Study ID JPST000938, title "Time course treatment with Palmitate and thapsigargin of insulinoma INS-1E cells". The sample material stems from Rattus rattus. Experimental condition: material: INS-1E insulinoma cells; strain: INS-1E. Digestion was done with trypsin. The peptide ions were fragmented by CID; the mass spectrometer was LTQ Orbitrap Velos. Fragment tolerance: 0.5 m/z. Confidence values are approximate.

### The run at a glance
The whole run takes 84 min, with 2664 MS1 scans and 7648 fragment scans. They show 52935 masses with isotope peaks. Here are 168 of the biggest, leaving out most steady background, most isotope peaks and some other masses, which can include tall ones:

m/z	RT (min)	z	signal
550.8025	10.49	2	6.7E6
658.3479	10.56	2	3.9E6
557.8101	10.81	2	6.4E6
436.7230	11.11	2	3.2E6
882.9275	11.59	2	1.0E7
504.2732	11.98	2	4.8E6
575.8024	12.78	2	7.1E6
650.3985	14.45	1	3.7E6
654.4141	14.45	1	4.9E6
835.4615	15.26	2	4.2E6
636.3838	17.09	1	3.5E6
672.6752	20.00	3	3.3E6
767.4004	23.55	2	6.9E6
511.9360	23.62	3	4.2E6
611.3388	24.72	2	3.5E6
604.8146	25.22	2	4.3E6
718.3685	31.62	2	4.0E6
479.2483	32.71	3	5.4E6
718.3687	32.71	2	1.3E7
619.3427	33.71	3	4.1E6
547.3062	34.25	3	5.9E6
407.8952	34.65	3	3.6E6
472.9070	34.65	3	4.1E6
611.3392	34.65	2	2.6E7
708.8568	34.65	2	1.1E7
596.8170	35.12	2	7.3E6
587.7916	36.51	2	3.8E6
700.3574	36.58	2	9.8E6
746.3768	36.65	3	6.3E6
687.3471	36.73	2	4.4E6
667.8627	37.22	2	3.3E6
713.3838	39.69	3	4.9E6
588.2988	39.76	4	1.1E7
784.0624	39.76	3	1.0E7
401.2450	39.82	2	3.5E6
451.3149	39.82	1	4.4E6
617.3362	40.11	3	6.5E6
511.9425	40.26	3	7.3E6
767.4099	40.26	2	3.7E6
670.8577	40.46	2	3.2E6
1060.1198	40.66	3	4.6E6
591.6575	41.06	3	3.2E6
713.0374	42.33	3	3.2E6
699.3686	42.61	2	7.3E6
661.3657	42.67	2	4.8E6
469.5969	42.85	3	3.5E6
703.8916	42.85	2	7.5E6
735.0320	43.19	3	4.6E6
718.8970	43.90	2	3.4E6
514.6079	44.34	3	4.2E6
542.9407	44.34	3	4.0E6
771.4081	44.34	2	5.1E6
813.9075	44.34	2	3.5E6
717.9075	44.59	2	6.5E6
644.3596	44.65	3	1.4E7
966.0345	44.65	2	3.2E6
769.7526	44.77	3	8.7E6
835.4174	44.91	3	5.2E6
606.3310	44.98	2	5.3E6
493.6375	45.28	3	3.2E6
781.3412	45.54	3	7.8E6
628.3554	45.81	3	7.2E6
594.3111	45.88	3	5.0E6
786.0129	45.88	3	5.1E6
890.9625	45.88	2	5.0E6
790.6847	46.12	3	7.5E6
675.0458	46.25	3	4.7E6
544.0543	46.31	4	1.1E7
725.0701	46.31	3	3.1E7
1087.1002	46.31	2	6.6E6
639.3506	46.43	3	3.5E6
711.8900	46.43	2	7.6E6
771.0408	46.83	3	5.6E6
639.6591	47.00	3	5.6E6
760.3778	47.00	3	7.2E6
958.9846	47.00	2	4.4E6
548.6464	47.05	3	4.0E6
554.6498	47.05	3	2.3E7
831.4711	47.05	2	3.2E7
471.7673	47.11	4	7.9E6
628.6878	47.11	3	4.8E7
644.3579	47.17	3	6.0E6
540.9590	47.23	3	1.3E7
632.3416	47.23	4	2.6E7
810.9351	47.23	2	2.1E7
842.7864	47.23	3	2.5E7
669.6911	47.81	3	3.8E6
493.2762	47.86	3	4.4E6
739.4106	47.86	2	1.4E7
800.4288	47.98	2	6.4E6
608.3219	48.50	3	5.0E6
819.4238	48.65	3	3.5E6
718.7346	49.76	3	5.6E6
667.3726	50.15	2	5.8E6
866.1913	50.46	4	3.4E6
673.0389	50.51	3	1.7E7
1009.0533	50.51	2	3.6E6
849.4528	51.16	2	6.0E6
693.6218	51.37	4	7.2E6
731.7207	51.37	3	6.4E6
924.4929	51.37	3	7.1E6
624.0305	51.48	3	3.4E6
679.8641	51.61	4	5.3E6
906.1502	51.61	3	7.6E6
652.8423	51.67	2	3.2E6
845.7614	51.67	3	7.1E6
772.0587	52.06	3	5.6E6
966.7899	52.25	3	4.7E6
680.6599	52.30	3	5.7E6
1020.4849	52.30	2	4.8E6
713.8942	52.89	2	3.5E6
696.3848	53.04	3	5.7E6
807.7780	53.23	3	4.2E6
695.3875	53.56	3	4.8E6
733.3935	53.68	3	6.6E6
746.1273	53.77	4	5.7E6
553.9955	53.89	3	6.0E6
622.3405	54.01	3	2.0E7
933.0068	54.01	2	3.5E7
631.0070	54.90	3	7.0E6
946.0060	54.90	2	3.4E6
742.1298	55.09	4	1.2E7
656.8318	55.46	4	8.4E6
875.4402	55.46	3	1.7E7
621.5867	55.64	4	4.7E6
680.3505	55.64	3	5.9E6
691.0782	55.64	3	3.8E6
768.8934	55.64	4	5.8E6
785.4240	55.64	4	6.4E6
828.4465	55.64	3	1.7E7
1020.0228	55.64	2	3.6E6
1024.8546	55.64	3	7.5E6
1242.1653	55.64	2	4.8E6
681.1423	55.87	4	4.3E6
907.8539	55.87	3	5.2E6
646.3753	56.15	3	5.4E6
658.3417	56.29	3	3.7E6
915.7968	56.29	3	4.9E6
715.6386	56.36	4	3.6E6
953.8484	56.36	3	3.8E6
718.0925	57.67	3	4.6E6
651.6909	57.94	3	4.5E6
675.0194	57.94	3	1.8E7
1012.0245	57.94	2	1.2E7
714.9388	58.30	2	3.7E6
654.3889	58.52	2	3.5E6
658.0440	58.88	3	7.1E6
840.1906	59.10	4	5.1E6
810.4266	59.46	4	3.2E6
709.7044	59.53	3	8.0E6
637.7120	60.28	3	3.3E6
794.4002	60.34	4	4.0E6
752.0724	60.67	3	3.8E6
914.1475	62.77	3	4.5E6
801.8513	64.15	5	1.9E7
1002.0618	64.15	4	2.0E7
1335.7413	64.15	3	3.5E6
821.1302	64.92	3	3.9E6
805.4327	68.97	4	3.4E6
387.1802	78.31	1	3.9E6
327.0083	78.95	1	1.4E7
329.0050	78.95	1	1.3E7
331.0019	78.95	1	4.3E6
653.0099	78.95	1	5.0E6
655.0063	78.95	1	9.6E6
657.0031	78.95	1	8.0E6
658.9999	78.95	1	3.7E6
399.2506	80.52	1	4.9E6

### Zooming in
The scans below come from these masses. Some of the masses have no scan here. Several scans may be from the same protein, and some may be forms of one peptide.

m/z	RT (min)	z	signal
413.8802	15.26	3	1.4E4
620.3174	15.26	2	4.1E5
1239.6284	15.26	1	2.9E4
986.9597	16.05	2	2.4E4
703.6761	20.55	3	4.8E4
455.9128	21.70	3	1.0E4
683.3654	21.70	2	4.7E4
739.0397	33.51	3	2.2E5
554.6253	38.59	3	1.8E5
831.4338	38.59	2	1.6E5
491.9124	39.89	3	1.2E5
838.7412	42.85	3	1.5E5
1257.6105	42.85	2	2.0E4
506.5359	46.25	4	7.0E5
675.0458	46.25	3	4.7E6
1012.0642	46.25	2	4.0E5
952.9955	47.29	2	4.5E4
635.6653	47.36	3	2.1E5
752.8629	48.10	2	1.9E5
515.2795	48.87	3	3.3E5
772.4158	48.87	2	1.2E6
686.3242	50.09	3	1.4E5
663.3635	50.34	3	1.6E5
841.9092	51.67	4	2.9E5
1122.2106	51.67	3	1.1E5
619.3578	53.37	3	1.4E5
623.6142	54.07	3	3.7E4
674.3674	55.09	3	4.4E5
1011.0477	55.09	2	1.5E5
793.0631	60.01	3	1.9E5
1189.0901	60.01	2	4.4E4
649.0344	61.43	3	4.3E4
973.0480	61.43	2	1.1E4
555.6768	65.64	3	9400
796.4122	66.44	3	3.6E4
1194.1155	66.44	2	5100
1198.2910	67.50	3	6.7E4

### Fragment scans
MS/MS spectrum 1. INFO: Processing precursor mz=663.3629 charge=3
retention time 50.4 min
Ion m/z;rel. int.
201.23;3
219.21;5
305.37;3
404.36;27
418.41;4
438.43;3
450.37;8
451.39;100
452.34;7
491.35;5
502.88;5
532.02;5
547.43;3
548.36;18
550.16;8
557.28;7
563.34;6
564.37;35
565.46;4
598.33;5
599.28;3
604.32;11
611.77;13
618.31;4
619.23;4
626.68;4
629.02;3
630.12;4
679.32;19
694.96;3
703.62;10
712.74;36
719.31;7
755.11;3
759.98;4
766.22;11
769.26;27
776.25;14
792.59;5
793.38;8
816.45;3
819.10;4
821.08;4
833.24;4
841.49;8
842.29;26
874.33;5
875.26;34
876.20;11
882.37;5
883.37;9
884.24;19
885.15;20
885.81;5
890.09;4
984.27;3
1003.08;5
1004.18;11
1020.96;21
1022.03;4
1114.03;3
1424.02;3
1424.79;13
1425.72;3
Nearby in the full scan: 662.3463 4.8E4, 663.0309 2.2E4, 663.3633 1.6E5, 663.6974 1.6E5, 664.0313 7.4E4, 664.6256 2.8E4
Top candidate: [iTRAQ8plex]-VSIDGVEW[Dioxidation]SDIK[iTRAQ8plex], 90%
What each peak is: y1 = 451.39, y2 = 564.37, y3 = 679.32, y4 = 766.22, y5 = 984.27, y6(2+) = 557.28, b1 = 404.36, b2 = 491.35, b3 = 604.32, b4 = 719.31, b5 = 776.25, b6 = 875.26, b6(2+) = 438.43, b7(2+) = 502.88, b8(2+) = 611.77, b10 = 1424.79, b10(2+) = 712.74, b11(2+) = 769.26, y6-18(2+) = 548.36, b10-18(2+) = 703.62, y1 M+1 = 452.34, y2 M+1 = 565.46, b6 M+1 = 876.20, b10 M+1 = 1425.72

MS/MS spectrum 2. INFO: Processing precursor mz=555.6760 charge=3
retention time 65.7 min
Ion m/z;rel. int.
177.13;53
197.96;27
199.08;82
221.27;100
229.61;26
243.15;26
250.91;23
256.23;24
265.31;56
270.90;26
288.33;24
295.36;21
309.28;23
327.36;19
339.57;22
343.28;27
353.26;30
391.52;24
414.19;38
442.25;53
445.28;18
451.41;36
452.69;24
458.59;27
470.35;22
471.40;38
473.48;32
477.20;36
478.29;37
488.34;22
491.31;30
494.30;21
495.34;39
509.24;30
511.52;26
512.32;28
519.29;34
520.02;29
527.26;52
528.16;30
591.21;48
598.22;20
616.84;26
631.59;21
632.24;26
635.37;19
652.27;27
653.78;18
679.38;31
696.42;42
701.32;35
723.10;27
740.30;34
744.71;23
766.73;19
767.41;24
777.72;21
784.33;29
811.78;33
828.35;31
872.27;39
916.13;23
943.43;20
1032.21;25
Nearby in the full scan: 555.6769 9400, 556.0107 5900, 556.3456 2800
Top candidate: [iTRAQ8plex]-HVGALTQLVGPLR, 40% / [iTRAQ8plex]-PALGTAGLLDK[iTRAQ8plex] as its M+1 isotope, 5% / something else, 55%
What each peak is, taking the likeliest candidate: y2 = 288.33, b3 = 598.22, a1 = 414.19

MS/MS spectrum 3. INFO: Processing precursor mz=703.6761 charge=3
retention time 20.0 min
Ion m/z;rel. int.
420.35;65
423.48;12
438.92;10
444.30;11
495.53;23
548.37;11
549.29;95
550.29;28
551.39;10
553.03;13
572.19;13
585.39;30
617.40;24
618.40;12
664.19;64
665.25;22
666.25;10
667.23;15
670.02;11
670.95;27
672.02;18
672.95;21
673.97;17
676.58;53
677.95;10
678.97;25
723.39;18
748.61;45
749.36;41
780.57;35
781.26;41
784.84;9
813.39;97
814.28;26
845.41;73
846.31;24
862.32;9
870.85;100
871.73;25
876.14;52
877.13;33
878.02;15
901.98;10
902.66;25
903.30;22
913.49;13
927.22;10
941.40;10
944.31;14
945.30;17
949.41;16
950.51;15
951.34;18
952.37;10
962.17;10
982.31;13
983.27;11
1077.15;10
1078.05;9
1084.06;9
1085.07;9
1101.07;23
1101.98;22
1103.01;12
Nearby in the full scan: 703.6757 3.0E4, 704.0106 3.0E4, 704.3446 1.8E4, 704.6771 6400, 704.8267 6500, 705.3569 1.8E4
Top candidate: [iTRAQ8plex]-DGM[Oxidation]ERVPQPDDSTSVR, 99%
What each peak is: y5 = 549.29, y6 = 664.19, y8 = 876.14, y8(2+) = 438.92, y12(2+) = 678.97, y15(2+) = 845.41, b1 = 420.35, b8(2+) = 617.40, b10(2+) = 723.39, b11(2+) = 781.26, y5 M+1 = 550.29, y6 M+1 = 665.25, y8 M+1 = 877.13

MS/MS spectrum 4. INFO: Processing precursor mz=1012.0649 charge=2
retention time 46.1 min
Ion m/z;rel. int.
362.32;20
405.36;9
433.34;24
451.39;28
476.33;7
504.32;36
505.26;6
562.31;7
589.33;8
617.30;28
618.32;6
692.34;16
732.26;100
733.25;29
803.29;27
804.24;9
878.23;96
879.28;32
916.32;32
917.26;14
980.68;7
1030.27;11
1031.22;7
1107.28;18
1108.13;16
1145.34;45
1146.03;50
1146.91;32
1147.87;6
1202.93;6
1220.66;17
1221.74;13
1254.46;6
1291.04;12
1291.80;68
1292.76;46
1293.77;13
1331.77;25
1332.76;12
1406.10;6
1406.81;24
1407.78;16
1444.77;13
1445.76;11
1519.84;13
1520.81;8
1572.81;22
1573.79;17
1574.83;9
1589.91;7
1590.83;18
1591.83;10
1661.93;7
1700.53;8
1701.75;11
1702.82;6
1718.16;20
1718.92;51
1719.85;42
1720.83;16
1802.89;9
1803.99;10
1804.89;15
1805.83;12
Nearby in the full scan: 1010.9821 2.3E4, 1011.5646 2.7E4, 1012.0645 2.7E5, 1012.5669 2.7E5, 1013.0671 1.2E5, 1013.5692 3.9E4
Top candidate: [iTRAQ8plex]-GAAIDALNDGELQK[iTRAQ8plex], 99%
What each peak is: y1 = 451.39, y3 = 692.34, y5 = 878.23, y8 = 1220.66, y9 = 1291.80, y10 = 1406.81, y11 = 1519.84, y12 = 1590.83, y13 = 1661.93, b1 = 362.32, b3 = 504.32, b4 = 617.30, b5 = 732.26, b6 = 803.29, b7 = 916.32, b9 = 1145.34, b11 = 1331.77, b12 = 1444.77, b13 = 1572.81, y2-17 = 562.31, a2 = 405.36, a3 = 476.33, a4 = 589.33, b2 or y1-18 = 433.34, b3 M+1 = 505.26, b4 M+1 = 618.32, b5 M+1 = 733.25, b6 M+1 = 804.24, y5 M+1 = 879.28, b7 M+1 = 917.26, y8 M+1 = 1221.74, y9 M+1 = 1292.76, b11 M+1 = 1332.76, y10 M+1 = 1407.78, b12 M+1 = 1445.76, y11 M+1 = 1520.81, b13 M+1 = 1573.79, y12 M+1 = 1591.83

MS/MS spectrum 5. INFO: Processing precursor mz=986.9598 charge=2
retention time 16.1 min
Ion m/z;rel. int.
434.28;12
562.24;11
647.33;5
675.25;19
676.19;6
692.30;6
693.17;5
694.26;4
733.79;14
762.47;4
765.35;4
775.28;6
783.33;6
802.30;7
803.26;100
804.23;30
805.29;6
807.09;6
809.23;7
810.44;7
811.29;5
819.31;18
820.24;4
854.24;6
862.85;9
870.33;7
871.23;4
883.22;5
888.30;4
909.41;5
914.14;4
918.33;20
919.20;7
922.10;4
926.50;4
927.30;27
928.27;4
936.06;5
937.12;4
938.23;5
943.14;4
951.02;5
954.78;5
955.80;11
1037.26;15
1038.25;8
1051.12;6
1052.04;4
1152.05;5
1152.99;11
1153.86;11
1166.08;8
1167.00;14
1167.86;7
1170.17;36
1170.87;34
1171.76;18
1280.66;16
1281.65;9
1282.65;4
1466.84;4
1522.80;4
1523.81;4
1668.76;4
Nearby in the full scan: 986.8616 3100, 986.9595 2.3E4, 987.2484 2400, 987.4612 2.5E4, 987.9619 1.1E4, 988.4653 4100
Top candidate: [iTRAQ8plex]-EQLQPHENGEGNSET, 99%
What each peak is: y11 = 1170.17, b1 = 434.28, b2 = 562.24, b3 = 675.25, b4 = 803.26, b6 = 1037.26, b8 = 1280.66, b10 = 1466.84, b10(2+) = 733.79, b11 = 1523.81, b12(2+) = 819.31, b13(2+) = 862.85, b14(2+) = 927.30, a3 = 647.33, a4 = 775.28, y9-18 or b14-18(2+) = 918.33, b4 M+1 = 804.23, b6 M+1 = 1038.25, b8 M+1 = 1281.65

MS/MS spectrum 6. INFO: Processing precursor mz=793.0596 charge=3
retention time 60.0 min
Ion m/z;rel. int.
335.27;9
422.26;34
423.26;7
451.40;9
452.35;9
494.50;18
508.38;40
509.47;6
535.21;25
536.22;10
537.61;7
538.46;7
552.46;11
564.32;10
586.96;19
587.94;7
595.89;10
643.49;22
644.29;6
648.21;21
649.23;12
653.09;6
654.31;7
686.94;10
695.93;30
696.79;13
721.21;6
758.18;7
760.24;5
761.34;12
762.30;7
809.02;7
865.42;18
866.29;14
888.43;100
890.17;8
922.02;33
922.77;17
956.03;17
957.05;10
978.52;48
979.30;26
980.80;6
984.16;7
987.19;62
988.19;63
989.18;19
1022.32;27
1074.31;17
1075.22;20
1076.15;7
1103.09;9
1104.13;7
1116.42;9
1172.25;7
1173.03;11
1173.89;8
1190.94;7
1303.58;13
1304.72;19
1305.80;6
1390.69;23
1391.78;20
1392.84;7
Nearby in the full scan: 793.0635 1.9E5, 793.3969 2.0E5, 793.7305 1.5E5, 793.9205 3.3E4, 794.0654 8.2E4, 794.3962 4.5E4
Top candidate: [iTRAQ8plex]-M[Oxidation]LM[Oxidation]EDFSLSPEIILSC[Carbamidomethyl]R, 99%
What each peak is: y2 = 335.27, y3 = 422.26, y4 = 535.21, y5 = 648.21, y6 = 761.34, y7 = 890.17, y8 = 987.19, y8(2+) = 494.50, y9 = 1074.31, y9(2+) = 537.61, b1 = 452.35, b7(2+) = 595.89, b8 = 1303.58, b9 = 1390.69, b9(2+) = 695.93, b11(2+) = 809.02, b12(2+) = 865.42, b13(2+) = 922.02, b14(2+) = 978.52, b15(2+) = 1022.32, b9-18(2+) = 686.94, y3 M+1 = 423.26, y4 M+1 = 536.22, y5 M+1 = 649.23, y6 M+1 = 762.30, b9 M+1 = 1391.78

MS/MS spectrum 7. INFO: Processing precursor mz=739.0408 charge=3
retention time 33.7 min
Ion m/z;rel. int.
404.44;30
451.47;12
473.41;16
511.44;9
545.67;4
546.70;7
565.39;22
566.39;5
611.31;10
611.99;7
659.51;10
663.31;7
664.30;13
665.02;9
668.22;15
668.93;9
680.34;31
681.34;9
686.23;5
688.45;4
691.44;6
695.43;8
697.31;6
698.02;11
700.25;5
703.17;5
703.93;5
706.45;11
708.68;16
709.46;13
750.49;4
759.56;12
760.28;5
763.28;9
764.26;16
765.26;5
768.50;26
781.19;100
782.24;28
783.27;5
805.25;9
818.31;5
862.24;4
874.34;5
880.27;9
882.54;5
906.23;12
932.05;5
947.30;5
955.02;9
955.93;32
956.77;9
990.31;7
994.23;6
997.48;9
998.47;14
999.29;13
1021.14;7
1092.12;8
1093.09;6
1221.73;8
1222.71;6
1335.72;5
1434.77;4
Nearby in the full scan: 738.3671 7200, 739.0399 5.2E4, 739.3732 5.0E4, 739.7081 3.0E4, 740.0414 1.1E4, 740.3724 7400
Top candidate: [iTRAQ8plex]-VC[Carbamidomethyl]P[Oxidation]QTDAENVTDNK[iTRAQ8plex], 70% / something else, 30%
What each peak is: y1 = 451.47, y2 = 565.39, y3 = 680.34, y4 = 781.19, y5 = 880.27, b1 = 404.44, b4 = 805.25, b6(2+) = 511.44, b7(2+) = 546.70, b8 = 1221.73, b8(2+) = 611.31, b9 = 1335.72, b9(2+) = 668.22, b10 = 1434.77, b11(2+) = 768.50, y3-17 = 663.31, b11-18(2+) = 759.56, b5 or y13(2+) = 906.23, y2 M+1 = 566.39, y3 M+1 = 681.34, y4 M+1 = 782.24, b8 M+1 = 1222.71

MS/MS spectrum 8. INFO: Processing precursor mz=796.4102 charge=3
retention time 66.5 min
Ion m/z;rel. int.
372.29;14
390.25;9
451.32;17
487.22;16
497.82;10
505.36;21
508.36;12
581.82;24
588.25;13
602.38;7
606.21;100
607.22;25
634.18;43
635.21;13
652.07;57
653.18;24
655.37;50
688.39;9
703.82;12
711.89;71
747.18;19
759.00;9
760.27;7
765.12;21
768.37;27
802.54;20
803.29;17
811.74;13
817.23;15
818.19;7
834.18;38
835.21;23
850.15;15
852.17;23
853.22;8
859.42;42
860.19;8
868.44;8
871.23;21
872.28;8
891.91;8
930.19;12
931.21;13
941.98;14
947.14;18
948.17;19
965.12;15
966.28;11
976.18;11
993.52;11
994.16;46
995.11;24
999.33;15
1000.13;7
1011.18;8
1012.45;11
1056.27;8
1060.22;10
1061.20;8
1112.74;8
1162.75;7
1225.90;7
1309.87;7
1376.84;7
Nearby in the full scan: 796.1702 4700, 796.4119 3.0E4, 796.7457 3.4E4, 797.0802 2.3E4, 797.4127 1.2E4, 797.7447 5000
Top candidate: [iTRAQ8plex]-DSVPM[Oxidation]GSPAFLLSLFDGGTR, 99%
What each peak is: y6 = 652.07, y7 = 765.12, y8 = 852.17, y9 = 965.12, y17(2+) = 891.91, b3 = 606.21, b5 = 850.15, b7 = 994.16, b10(2+) = 655.37, b11(2+) = 711.89, b12(2+) = 768.37, b13(2+) = 811.74, b14(2+) = 868.44, b15(2+) = 941.98, b16(2+) = 999.33, b18(2+) = 1056.27, y6-18 = 634.18, y7-18 = 747.18, y9-17 = 948.17, y15-18(2+) = 760.27, b14-18(2+) = 859.42, b3 M+1 = 607.22, y6-18 M+1 = 635.21, y6 M+1 = 653.18, y8 M+1 = 853.22, y9 M+1 = 966.28, b7 M+1 = 995.11

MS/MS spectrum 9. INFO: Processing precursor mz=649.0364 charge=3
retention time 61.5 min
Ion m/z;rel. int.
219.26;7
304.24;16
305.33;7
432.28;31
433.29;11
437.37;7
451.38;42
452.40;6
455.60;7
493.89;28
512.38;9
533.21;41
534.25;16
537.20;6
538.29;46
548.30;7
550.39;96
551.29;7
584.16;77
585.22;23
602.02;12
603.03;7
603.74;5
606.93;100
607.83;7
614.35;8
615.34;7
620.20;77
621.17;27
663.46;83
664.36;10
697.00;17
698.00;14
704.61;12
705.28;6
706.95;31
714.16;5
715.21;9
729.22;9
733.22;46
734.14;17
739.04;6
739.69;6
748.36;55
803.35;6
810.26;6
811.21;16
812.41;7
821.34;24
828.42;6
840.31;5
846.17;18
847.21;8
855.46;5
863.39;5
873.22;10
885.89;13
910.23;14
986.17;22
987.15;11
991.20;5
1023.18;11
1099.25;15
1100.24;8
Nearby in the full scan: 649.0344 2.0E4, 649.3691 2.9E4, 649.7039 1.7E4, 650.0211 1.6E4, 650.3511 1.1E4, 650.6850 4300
Top candidate: [iTRAQ8plex]-QDPVELLLLSTQER, 99%
What each peak is: y2 = 304.24, y3 = 432.28, y4 = 533.21, y5 = 620.20, y6 = 733.22, y7 = 846.17, b2 = 548.30, b5 = 873.22, b6(2+) = 493.89, b7(2+) = 550.39, b8(2+) = 606.93, b9(2+) = 663.46, b10(2+) = 706.95, b12(2+) = 821.34, b13(2+) = 885.89, y6-18 = 715.21, y7-18 = 828.42, b5-18 = 855.46, y4 M+1 = 534.25, y5 M+1 = 621.17, y6 M+1 = 734.14, y7 M+1 = 847.21

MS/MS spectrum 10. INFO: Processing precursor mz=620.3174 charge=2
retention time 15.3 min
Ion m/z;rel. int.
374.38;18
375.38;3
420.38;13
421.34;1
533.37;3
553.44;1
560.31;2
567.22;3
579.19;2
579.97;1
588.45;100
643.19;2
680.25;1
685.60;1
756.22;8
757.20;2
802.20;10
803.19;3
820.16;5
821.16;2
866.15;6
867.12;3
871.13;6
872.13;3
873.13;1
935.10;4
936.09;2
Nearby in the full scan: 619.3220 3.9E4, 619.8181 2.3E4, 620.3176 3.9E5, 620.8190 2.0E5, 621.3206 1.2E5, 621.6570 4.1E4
Top candidate: [iTRAQ8plex]-DLM[Oxidation]ADAQR, 99%
What each peak is: y3 = 374.38, b1 = 420.38, b2 = 533.37, y3 M+1 = 375.38, b1 M+1 = 421.34

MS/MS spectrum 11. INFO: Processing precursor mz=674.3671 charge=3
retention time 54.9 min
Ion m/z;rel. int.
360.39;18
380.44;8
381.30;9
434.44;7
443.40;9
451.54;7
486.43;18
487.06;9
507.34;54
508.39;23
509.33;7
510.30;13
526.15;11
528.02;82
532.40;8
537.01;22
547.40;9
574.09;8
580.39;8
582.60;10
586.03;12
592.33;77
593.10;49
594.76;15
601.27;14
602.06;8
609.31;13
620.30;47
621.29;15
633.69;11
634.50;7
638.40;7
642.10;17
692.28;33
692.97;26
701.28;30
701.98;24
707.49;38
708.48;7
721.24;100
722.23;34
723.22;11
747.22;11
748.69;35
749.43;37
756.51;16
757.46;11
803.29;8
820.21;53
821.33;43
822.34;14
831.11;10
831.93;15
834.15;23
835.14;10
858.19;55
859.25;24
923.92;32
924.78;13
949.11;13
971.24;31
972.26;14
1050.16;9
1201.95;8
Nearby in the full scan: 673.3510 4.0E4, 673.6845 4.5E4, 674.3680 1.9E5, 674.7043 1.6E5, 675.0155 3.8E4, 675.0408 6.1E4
Top candidate: [iTRAQ8plex]-ELDPVLTEVTLM[Oxidation]NAR, 99%
What each peak is: y4 = 507.34, y5 = 620.30, y6 = 721.24, y7 = 820.21, y9(2+) = 526.15, y10(2+) = 582.60, b2 = 547.40, b5 = 858.19, b6 = 971.24, b7(2+) = 537.01, b8(2+) = 601.27, b10(2+) = 701.28, b14(2+) = 923.92, b7-18(2+) = 528.02, b8-18(2+) = 592.33, b10-18(2+) = 692.28, y4 M+1 = 508.39, y5 M+1 = 621.29, y6 M+1 = 722.23, b5 M+1 = 859.25, b6 M+1 = 972.26

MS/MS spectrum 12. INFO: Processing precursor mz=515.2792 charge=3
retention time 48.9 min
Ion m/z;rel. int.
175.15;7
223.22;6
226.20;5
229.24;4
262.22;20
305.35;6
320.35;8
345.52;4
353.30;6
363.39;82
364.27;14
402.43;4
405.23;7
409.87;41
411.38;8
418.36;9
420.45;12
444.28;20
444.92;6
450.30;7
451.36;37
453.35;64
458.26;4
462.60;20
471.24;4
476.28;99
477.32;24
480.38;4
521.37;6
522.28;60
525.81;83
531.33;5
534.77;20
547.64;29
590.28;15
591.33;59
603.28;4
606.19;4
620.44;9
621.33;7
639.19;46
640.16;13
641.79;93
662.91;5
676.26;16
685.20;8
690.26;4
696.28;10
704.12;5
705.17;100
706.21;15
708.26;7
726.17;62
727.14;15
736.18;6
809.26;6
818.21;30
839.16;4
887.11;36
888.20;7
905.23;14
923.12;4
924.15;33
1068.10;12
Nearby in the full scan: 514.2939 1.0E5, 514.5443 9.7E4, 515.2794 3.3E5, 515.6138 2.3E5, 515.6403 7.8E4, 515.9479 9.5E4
Top candidate: [iTRAQ8plex]-GDLDISYITSR, 99%
What each peak is: y1 = 175.15, y2 = 262.22, y4 = 476.28, y5 = 639.19, y5(2+) = 320.35, y6 = 726.17, y7(2+) = 420.45, b3 = 590.28, b4 = 705.17, b5 = 818.21, b5(2+) = 409.87, b6 = 905.23, b6(2+) = 453.35, b8(2+) = 591.33, b9(2+) = 641.79, y4-18 = 458.26, b6-18(2+) = 444.28, b10-18(2+) = 676.26, y6(2+) or y3 = 363.39, b7(2+) or y9(2+) = 534.77, y5 M+1 = 640.16, b4 M+1 = 706.21, y6 M+1 = 727.14

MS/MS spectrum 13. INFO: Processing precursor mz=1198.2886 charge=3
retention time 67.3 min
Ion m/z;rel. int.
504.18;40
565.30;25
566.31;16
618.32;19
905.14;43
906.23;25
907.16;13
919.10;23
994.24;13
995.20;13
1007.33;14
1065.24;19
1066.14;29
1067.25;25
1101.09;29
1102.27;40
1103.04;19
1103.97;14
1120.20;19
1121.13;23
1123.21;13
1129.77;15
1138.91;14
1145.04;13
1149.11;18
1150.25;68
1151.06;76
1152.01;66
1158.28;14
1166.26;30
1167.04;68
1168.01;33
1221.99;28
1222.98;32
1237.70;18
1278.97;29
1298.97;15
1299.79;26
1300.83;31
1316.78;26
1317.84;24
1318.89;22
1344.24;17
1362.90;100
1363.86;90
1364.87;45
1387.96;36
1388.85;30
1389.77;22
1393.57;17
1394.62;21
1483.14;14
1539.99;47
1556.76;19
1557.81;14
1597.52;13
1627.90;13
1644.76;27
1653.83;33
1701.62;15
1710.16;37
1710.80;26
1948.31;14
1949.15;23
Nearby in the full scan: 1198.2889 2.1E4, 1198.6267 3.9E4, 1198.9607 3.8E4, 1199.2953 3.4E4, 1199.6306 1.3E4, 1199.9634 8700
Top candidate: [iTRAQ8plex]-AQPPSGGPVNSSGVLALAEYDQPYGGFLDILR, 90%
What each peak is: y10 = 1151.06, y11 = 1278.97, y13 = 1556.76, b14 = 1539.99, b17(2+) = 919.10, b21(2+) = 1158.28, b27(2+) = 1483.14, b30(2+) = 1653.83, b31(2+) = 1710.16, b30-18(2+) = 1644.76, y21(2+) or b21-18(2+) = 1149.11, y10 M+1 = 1152.01, y13 M+1 = 1557.81

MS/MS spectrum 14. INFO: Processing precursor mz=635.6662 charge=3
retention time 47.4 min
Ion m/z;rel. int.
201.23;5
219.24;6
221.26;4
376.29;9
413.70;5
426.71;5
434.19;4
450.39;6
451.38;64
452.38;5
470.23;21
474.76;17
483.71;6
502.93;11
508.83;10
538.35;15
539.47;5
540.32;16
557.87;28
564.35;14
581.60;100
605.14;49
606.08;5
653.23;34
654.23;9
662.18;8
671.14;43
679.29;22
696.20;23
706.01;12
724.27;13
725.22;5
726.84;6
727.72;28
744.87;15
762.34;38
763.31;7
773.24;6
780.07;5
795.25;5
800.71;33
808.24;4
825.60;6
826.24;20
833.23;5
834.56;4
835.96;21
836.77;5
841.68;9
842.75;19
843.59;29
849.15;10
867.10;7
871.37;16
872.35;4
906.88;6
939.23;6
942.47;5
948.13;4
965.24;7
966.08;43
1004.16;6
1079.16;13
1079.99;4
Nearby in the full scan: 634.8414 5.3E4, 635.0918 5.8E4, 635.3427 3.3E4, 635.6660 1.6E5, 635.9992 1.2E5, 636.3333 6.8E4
Top candidate: [iTRAQ8plex]-AC[Carbamidomethyl]DESVLM[Oxidation]DLK[iTRAQ8plex], 99%
What each peak is: y1 = 451.38, y2 = 564.35, y3 = 679.29, y4 = 826.24, y4(2+) = 413.70, y5 = 939.23, y5(2+) = 470.23, b1 = 376.29, b4 = 780.07, b5 = 867.10, b6 = 966.08, b6(2+) = 483.71, b7 = 1079.16, b7(2+) = 540.32, b9(2+) = 671.14, b10(2+) = 727.72, y4-18 = 808.24, b5-18 = 849.15, b6-18(2+) = 474.76, b9-18(2+) or y3-17 = 662.18, y1 M+1 = 452.38, b7 M+1 = 1079.99

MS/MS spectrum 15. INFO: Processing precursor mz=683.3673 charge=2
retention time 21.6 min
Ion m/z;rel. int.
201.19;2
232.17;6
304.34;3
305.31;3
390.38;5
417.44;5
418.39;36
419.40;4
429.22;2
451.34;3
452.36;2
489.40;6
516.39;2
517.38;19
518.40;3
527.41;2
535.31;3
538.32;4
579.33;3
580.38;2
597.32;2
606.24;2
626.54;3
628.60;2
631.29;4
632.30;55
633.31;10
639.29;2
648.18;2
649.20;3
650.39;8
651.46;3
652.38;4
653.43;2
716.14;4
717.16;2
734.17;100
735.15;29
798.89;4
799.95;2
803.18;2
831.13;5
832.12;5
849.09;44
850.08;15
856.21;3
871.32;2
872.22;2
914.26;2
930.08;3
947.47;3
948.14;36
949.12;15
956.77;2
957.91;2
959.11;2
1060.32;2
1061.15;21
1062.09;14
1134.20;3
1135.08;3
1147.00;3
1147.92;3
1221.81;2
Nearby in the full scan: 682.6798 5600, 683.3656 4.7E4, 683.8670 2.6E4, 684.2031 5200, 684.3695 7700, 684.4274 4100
Top candidate: [iTRAQ8plex]-LVN[Deamidated]GASASEGR, 90%
What each peak is: y2 = 232.17, y6 = 606.24, y8 = 734.17, y9 = 849.09, y10 = 948.14, b1 = 418.39, b2 = 517.38, b3 = 632.30, a2 = 489.40, b1 M+1 = 419.40, b2 M+1 = 518.40, b3 M+1 = 633.31, y8 M+1 = 735.15, y9 M+1 = 850.08, y10 M+1 = 949.12

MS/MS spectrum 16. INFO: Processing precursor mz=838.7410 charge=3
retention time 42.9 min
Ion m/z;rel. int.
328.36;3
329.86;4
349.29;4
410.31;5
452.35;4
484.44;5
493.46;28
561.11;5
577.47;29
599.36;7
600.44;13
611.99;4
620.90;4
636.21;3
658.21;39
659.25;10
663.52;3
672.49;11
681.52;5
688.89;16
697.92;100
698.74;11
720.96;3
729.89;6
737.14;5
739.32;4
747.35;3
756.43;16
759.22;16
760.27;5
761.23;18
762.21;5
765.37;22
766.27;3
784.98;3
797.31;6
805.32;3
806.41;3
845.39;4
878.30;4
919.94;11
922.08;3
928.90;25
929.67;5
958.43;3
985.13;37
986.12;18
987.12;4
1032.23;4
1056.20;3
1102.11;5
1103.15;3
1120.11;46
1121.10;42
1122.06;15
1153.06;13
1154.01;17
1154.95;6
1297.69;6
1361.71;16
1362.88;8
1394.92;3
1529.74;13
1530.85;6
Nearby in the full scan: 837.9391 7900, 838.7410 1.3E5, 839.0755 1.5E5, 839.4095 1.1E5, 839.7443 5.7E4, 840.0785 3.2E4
Top candidate: [iTRAQ8plex]-M[Oxidation]FPEPPTPGSPAPETPPDSSR, 99%
What each peak is: y5 = 561.11, y6 = 658.21, y7 = 759.22, y9 = 985.13, y9(2+) = 493.46, y10 = 1056.20, y11(2+) = 577.47, y12(2+) = 620.90, y13 = 1297.69, y14(2+) = 697.92, y17(2+) = 845.39, y19(2+) = 958.43, y20(2+) = 1032.23, b2 = 599.36, b10 = 1361.71, b10(2+) = 681.52, b11(2+) = 729.89, b12 = 1529.74, b12(2+) = 765.37, b14(2+) = 878.30, b15(2+) = 928.90, y14-18(2+) = 688.89, y15-18(2+) = 739.32, b10-18(2+) = 672.49, b12-18(2+) = 756.43, b15-18(2+) = 919.94, y6 M+1 = 659.25, y7 M+1 = 760.27, y9 M+1 = 986.12, b10 M+1 = 1362.88, b12 M+1 = 1530.85

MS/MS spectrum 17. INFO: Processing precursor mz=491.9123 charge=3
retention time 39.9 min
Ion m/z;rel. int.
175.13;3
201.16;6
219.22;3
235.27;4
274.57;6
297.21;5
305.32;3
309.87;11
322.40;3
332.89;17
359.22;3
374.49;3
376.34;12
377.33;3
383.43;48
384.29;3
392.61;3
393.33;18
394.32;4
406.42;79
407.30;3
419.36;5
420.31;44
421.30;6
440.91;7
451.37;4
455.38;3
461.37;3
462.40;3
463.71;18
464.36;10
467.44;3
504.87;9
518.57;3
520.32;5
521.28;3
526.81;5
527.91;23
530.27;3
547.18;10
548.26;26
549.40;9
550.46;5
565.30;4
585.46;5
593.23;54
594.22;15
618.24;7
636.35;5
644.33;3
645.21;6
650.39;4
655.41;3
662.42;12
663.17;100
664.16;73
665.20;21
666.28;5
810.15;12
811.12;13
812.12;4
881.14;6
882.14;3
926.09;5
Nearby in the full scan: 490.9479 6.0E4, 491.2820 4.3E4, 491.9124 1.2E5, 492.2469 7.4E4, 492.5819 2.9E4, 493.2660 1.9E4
Top candidate: [Acetyl]-MNIM[Oxidation]DFNVK[iTRAQ8plex], 60% / [Acetyl]-M[Oxidation]NIMDFNVK[iTRAQ8plex], 15% / something else, 25%
What each peak is, taking the likeliest candidate: y3(2+) = 332.89, y4 = 811.12, y4(2+) = 406.42, y5(2+) = 463.71, b4 = 548.26, b5 = 663.17, b6 = 810.15, b4 M+1 = 549.40, y4 M+1 = 812.12

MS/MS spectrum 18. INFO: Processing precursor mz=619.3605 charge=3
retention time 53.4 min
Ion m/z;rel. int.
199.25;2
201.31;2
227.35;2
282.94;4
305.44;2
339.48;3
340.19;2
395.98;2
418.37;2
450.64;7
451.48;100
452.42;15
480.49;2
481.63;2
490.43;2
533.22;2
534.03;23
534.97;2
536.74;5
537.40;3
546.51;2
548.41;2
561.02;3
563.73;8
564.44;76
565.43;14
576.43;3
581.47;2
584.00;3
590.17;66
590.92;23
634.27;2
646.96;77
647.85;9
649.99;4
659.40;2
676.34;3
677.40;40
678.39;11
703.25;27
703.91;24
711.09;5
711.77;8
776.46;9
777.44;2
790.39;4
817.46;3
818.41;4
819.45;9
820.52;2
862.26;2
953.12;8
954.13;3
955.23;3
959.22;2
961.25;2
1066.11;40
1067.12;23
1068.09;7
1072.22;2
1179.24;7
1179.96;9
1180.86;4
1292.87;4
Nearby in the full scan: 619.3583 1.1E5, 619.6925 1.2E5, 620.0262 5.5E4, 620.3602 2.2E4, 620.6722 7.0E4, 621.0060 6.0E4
Top candidate: [iTRAQ8plex]-MEGESIDLIIK[iTRAQ8plex], 98%
What each peak is: y1 = 451.48, y2 = 564.44, y3 = 677.40, y3(2+) = 339.48, y4(2+) = 395.98, y10(2+) = 711.09, b7(2+) = 534.03, b8(2+) = 590.17, b9 = 1292.87, b10(2+) = 703.25, y2-18 = 546.51, a2 = 537.40, y1 M+1 = 452.42, y3 M+1 = 678.39

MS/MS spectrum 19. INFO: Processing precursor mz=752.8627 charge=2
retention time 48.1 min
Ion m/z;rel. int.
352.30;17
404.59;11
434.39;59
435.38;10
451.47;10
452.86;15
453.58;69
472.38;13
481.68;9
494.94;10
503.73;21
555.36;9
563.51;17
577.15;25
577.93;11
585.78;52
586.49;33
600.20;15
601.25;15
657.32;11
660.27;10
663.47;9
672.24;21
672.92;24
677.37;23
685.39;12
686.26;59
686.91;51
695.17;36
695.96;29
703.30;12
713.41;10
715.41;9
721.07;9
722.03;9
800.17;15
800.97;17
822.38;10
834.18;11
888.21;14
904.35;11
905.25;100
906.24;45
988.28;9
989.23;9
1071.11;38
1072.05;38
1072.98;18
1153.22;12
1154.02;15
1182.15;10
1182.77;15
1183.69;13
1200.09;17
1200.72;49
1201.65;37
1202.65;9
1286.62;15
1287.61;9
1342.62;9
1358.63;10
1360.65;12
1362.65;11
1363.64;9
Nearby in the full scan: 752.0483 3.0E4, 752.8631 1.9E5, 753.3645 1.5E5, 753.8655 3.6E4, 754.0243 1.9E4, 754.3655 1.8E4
Top candidate: [iTRAQ8plex]-ESRLDTFW[Dioxidation]D, 90%
What each peak is: y2 = 352.30, y4 = 600.20, y5 = 715.41, y8 = 1071.11, b1 = 434.39, b3 = 677.37, b5 = 905.25, b5(2+) = 453.58, b8(2+) = 686.26, b3-17 = 660.27, b1 M+1 = 435.38, b5 M+1 = 906.24

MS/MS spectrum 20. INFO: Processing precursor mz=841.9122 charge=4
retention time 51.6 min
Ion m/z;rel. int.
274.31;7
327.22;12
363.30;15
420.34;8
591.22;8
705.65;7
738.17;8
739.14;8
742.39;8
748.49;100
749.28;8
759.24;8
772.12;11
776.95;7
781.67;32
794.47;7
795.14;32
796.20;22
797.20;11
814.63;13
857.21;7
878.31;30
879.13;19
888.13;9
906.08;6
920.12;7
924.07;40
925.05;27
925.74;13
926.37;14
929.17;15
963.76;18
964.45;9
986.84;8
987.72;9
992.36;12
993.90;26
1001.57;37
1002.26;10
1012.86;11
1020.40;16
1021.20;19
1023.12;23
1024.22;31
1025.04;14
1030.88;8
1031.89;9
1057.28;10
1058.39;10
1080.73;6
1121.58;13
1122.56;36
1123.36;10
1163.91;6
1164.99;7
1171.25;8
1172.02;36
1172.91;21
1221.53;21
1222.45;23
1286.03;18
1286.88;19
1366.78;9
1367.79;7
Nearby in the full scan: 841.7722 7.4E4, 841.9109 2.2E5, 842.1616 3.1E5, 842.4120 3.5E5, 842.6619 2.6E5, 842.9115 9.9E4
Top candidate: [Acetyl]-M[Oxidation]HPQSLAEEEIK[iTRAQ8plex]TEQEVVEGM[Oxidation]DISTR, 99%
What each peak is: y5 = 591.22, y6 = 738.17, y7 = 795.14, y8 = 924.07, y9 = 1023.12, y15(2+) = 1021.20, b12(2+) = 878.31, b13(2+) = 929.17, b14(2+) = 993.90, b15(2+) = 1057.28, b16(3+) = 748.49, b17(2+) = 1172.02, b17(3+) = 781.67, b18(2+) = 1221.53, b19(2+) = 1286.03, b22(3+) = 963.76, b23(3+) = 1001.57, y8-18 = 906.08, y8 M+1 = 925.05

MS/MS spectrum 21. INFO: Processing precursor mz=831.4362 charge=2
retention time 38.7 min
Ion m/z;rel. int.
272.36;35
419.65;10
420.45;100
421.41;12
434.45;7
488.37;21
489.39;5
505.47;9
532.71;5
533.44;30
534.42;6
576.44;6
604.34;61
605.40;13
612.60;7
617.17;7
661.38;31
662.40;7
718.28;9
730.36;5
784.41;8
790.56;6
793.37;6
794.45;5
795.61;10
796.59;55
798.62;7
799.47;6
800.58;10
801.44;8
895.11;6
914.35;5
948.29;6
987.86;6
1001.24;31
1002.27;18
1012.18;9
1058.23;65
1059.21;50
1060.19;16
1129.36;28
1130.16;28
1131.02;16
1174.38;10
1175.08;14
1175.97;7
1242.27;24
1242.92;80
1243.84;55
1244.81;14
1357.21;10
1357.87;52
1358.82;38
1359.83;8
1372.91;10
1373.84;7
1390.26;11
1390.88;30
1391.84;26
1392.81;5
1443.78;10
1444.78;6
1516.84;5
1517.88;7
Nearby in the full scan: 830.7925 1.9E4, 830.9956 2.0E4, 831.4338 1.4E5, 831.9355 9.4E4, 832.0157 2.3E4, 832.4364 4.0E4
Top candidate: [iTRAQ8plex]-DLAGPSSLESEPR, 99%
What each peak is: y2 = 272.36, y4 = 488.37, y5 = 617.17, y11 = 1129.36, y12 = 1242.92, b1 = 420.45, b2 = 533.44, b3 = 604.34, b4 = 661.38, b11 = 1390.88, y7-17 = 800.58, b11-18 = 1372.91, a2 = 505.47, a3 = 576.44, b1 M+1 = 421.41, y4 M+1 = 489.39, b2 M+1 = 534.42, b3 M+1 = 605.40, b4 M+1 = 662.40, y12 M+1 = 1243.84, b11-18 M+1 = 1373.84, b11 M+1 = 1391.84

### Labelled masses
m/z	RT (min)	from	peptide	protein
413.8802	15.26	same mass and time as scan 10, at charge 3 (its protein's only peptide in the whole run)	[iTRAQ8plex]-DLM[Oxidation]ADAQR	Arsa (rests on one peptide)
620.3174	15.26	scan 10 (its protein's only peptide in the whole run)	[iTRAQ8plex]-DLM[Oxidation]ADAQR	Arsa (rests on one peptide)
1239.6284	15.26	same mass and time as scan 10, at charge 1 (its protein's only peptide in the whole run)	[iTRAQ8plex]-DLM[Oxidation]ADAQR	Arsa (rests on one peptide)
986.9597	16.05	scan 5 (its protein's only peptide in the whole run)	[iTRAQ8plex]-EQLQPHENGEGNSET	Itgav (rests on one peptide)
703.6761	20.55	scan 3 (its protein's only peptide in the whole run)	[iTRAQ8plex]-DGM[Oxidation]ERVPQPDDSTSVR	Poglut3 (rests on one peptide)
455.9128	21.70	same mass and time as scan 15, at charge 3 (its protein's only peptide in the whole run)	[iTRAQ8plex]-LVN[Deamidated]GASASEGR	Lgals3bp (rests on one peptide)
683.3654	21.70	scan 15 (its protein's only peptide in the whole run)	[iTRAQ8plex]-LVN[Deamidated]GASASEGR	Lgals3bp (rests on one peptide)
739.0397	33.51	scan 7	[iTRAQ8plex]-VC[Carbamidomethyl]P[Oxidation]QTDAENVTDNK[iTRAQ8plex] (uncertain)	Kif21a, if the peptide is right
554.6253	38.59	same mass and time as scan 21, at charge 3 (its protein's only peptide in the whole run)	[iTRAQ8plex]-DLAGPSSLESEPR	Arfgef3 (rests on one peptide)
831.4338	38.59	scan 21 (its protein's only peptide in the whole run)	[iTRAQ8plex]-DLAGPSSLESEPR	Arfgef3 (rests on one peptide)
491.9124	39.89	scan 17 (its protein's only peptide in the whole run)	[Acetyl]-MNIM[Oxidation]DFNVK[iTRAQ8plex] (uncertain)	Sh3glb1, if the peptide is right (rests on one peptide)
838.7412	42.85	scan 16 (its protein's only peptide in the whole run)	[iTRAQ8plex]-M[Oxidation]FPEPPTPGSPAPETPPDSSR	Syt5 (rests on one peptide)
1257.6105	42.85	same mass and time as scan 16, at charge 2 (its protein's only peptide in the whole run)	[iTRAQ8plex]-M[Oxidation]FPEPPTPGSPAPETPPDSSR	Syt5 (rests on one peptide)
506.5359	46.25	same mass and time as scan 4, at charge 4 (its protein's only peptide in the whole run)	[iTRAQ8plex]-GAAIDALNDGELQK[iTRAQ8plex]	St13 (rests on one peptide)
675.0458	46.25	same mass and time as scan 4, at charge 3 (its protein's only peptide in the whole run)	[iTRAQ8plex]-GAAIDALNDGELQK[iTRAQ8plex]	St13 (rests on one peptide)
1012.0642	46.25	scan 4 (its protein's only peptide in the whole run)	[iTRAQ8plex]-GAAIDALNDGELQK[iTRAQ8plex]	St13 (rests on one peptide)
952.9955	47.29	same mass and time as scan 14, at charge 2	[iTRAQ8plex]-AC[Carbamidomethyl]DESVLM[Oxidation]DLK[iTRAQ8plex]	Ddx41
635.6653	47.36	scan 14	[iTRAQ8plex]-AC[Carbamidomethyl]DESVLM[Oxidation]DLK[iTRAQ8plex]	Ddx41
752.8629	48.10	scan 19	[iTRAQ8plex]-ESRLDTFW[Dioxidation]D	Zmynd8
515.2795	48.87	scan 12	[iTRAQ8plex]-GDLDISYITSR	Gak
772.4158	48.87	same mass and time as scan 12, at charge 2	[iTRAQ8plex]-GDLDISYITSR	Gak
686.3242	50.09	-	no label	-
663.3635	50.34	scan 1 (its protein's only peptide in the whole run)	[iTRAQ8plex]-VSIDGVEW[Dioxidation]SDIK[iTRAQ8plex]	Pacs1 (rests on one peptide)
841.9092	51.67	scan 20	[Acetyl]-M[Oxidation]HPQSLAEEEIK[iTRAQ8plex]TEQEVVEGM[Oxidation]DISTR	Zmynd8
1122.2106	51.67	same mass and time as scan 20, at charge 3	[Acetyl]-M[Oxidation]HPQSLAEEEIK[iTRAQ8plex]TEQEVVEGM[Oxidation]DISTR	Zmynd8
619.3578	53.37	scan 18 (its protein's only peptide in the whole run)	[iTRAQ8plex]-MEGESIDLIIK[iTRAQ8plex]	Ccdc73 (rests on one peptide)
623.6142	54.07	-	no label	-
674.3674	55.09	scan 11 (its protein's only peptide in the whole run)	[iTRAQ8plex]-ELDPVLTEVTLM[Oxidation]NAR	Cog4 (rests on one peptide)
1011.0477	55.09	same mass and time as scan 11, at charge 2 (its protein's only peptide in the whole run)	[iTRAQ8plex]-ELDPVLTEVTLM[Oxidation]NAR	Cog4 (rests on one peptide)
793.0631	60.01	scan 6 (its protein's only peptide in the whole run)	[iTRAQ8plex]-M[Oxidation]LM[Oxidation]EDFSLSPEIILSC[Carbamidomethyl]R	Glg1 (rests on one peptide)
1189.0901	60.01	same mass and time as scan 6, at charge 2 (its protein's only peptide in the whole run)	[iTRAQ8plex]-M[Oxidation]LM[Oxidation]EDFSLSPEIILSC[Carbamidomethyl]R	Glg1 (rests on one peptide)
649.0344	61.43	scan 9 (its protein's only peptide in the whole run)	[iTRAQ8plex]-QDPVELLLLSTQER	Dagla (rests on one peptide)
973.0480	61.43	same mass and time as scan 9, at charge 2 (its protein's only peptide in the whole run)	[iTRAQ8plex]-QDPVELLLLSTQER	Dagla (rests on one peptide)
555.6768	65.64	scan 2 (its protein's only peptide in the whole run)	[iTRAQ8plex]-HVGALTQLVGPLR (only a guess)	Ccdc157, if the peptide is right (rests on one peptide)
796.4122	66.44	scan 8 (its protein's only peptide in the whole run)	[iTRAQ8plex]-DSVPM[Oxidation]GSPAFLLSLFDGGTR	Brd8 (rests on one peptide)
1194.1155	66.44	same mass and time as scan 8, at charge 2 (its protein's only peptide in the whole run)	[iTRAQ8plex]-DSVPM[Oxidation]GSPAFLLSLFDGGTR	Brd8 (rests on one peptide)
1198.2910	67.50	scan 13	[iTRAQ8plex]-AQPPSGGPVNSSGVLALAEYDQPYGGFLDILR	Gak

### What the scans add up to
- Scans 12 and 13: 2 peptides of Cyclin-G-associated kinase (Gak, P97874, Rattus norvegicus). These scans cover residues 346-377 and 404-414 of its 1305 residues.
- Scans 19 and 20: 2 peptides of Zinc finger, MYND-type containing 8 (Zmynd8, A0A8I6A294, Rattus norvegicus). These scans cover residues 1-26 and 1248-1256 of its 1256 residues.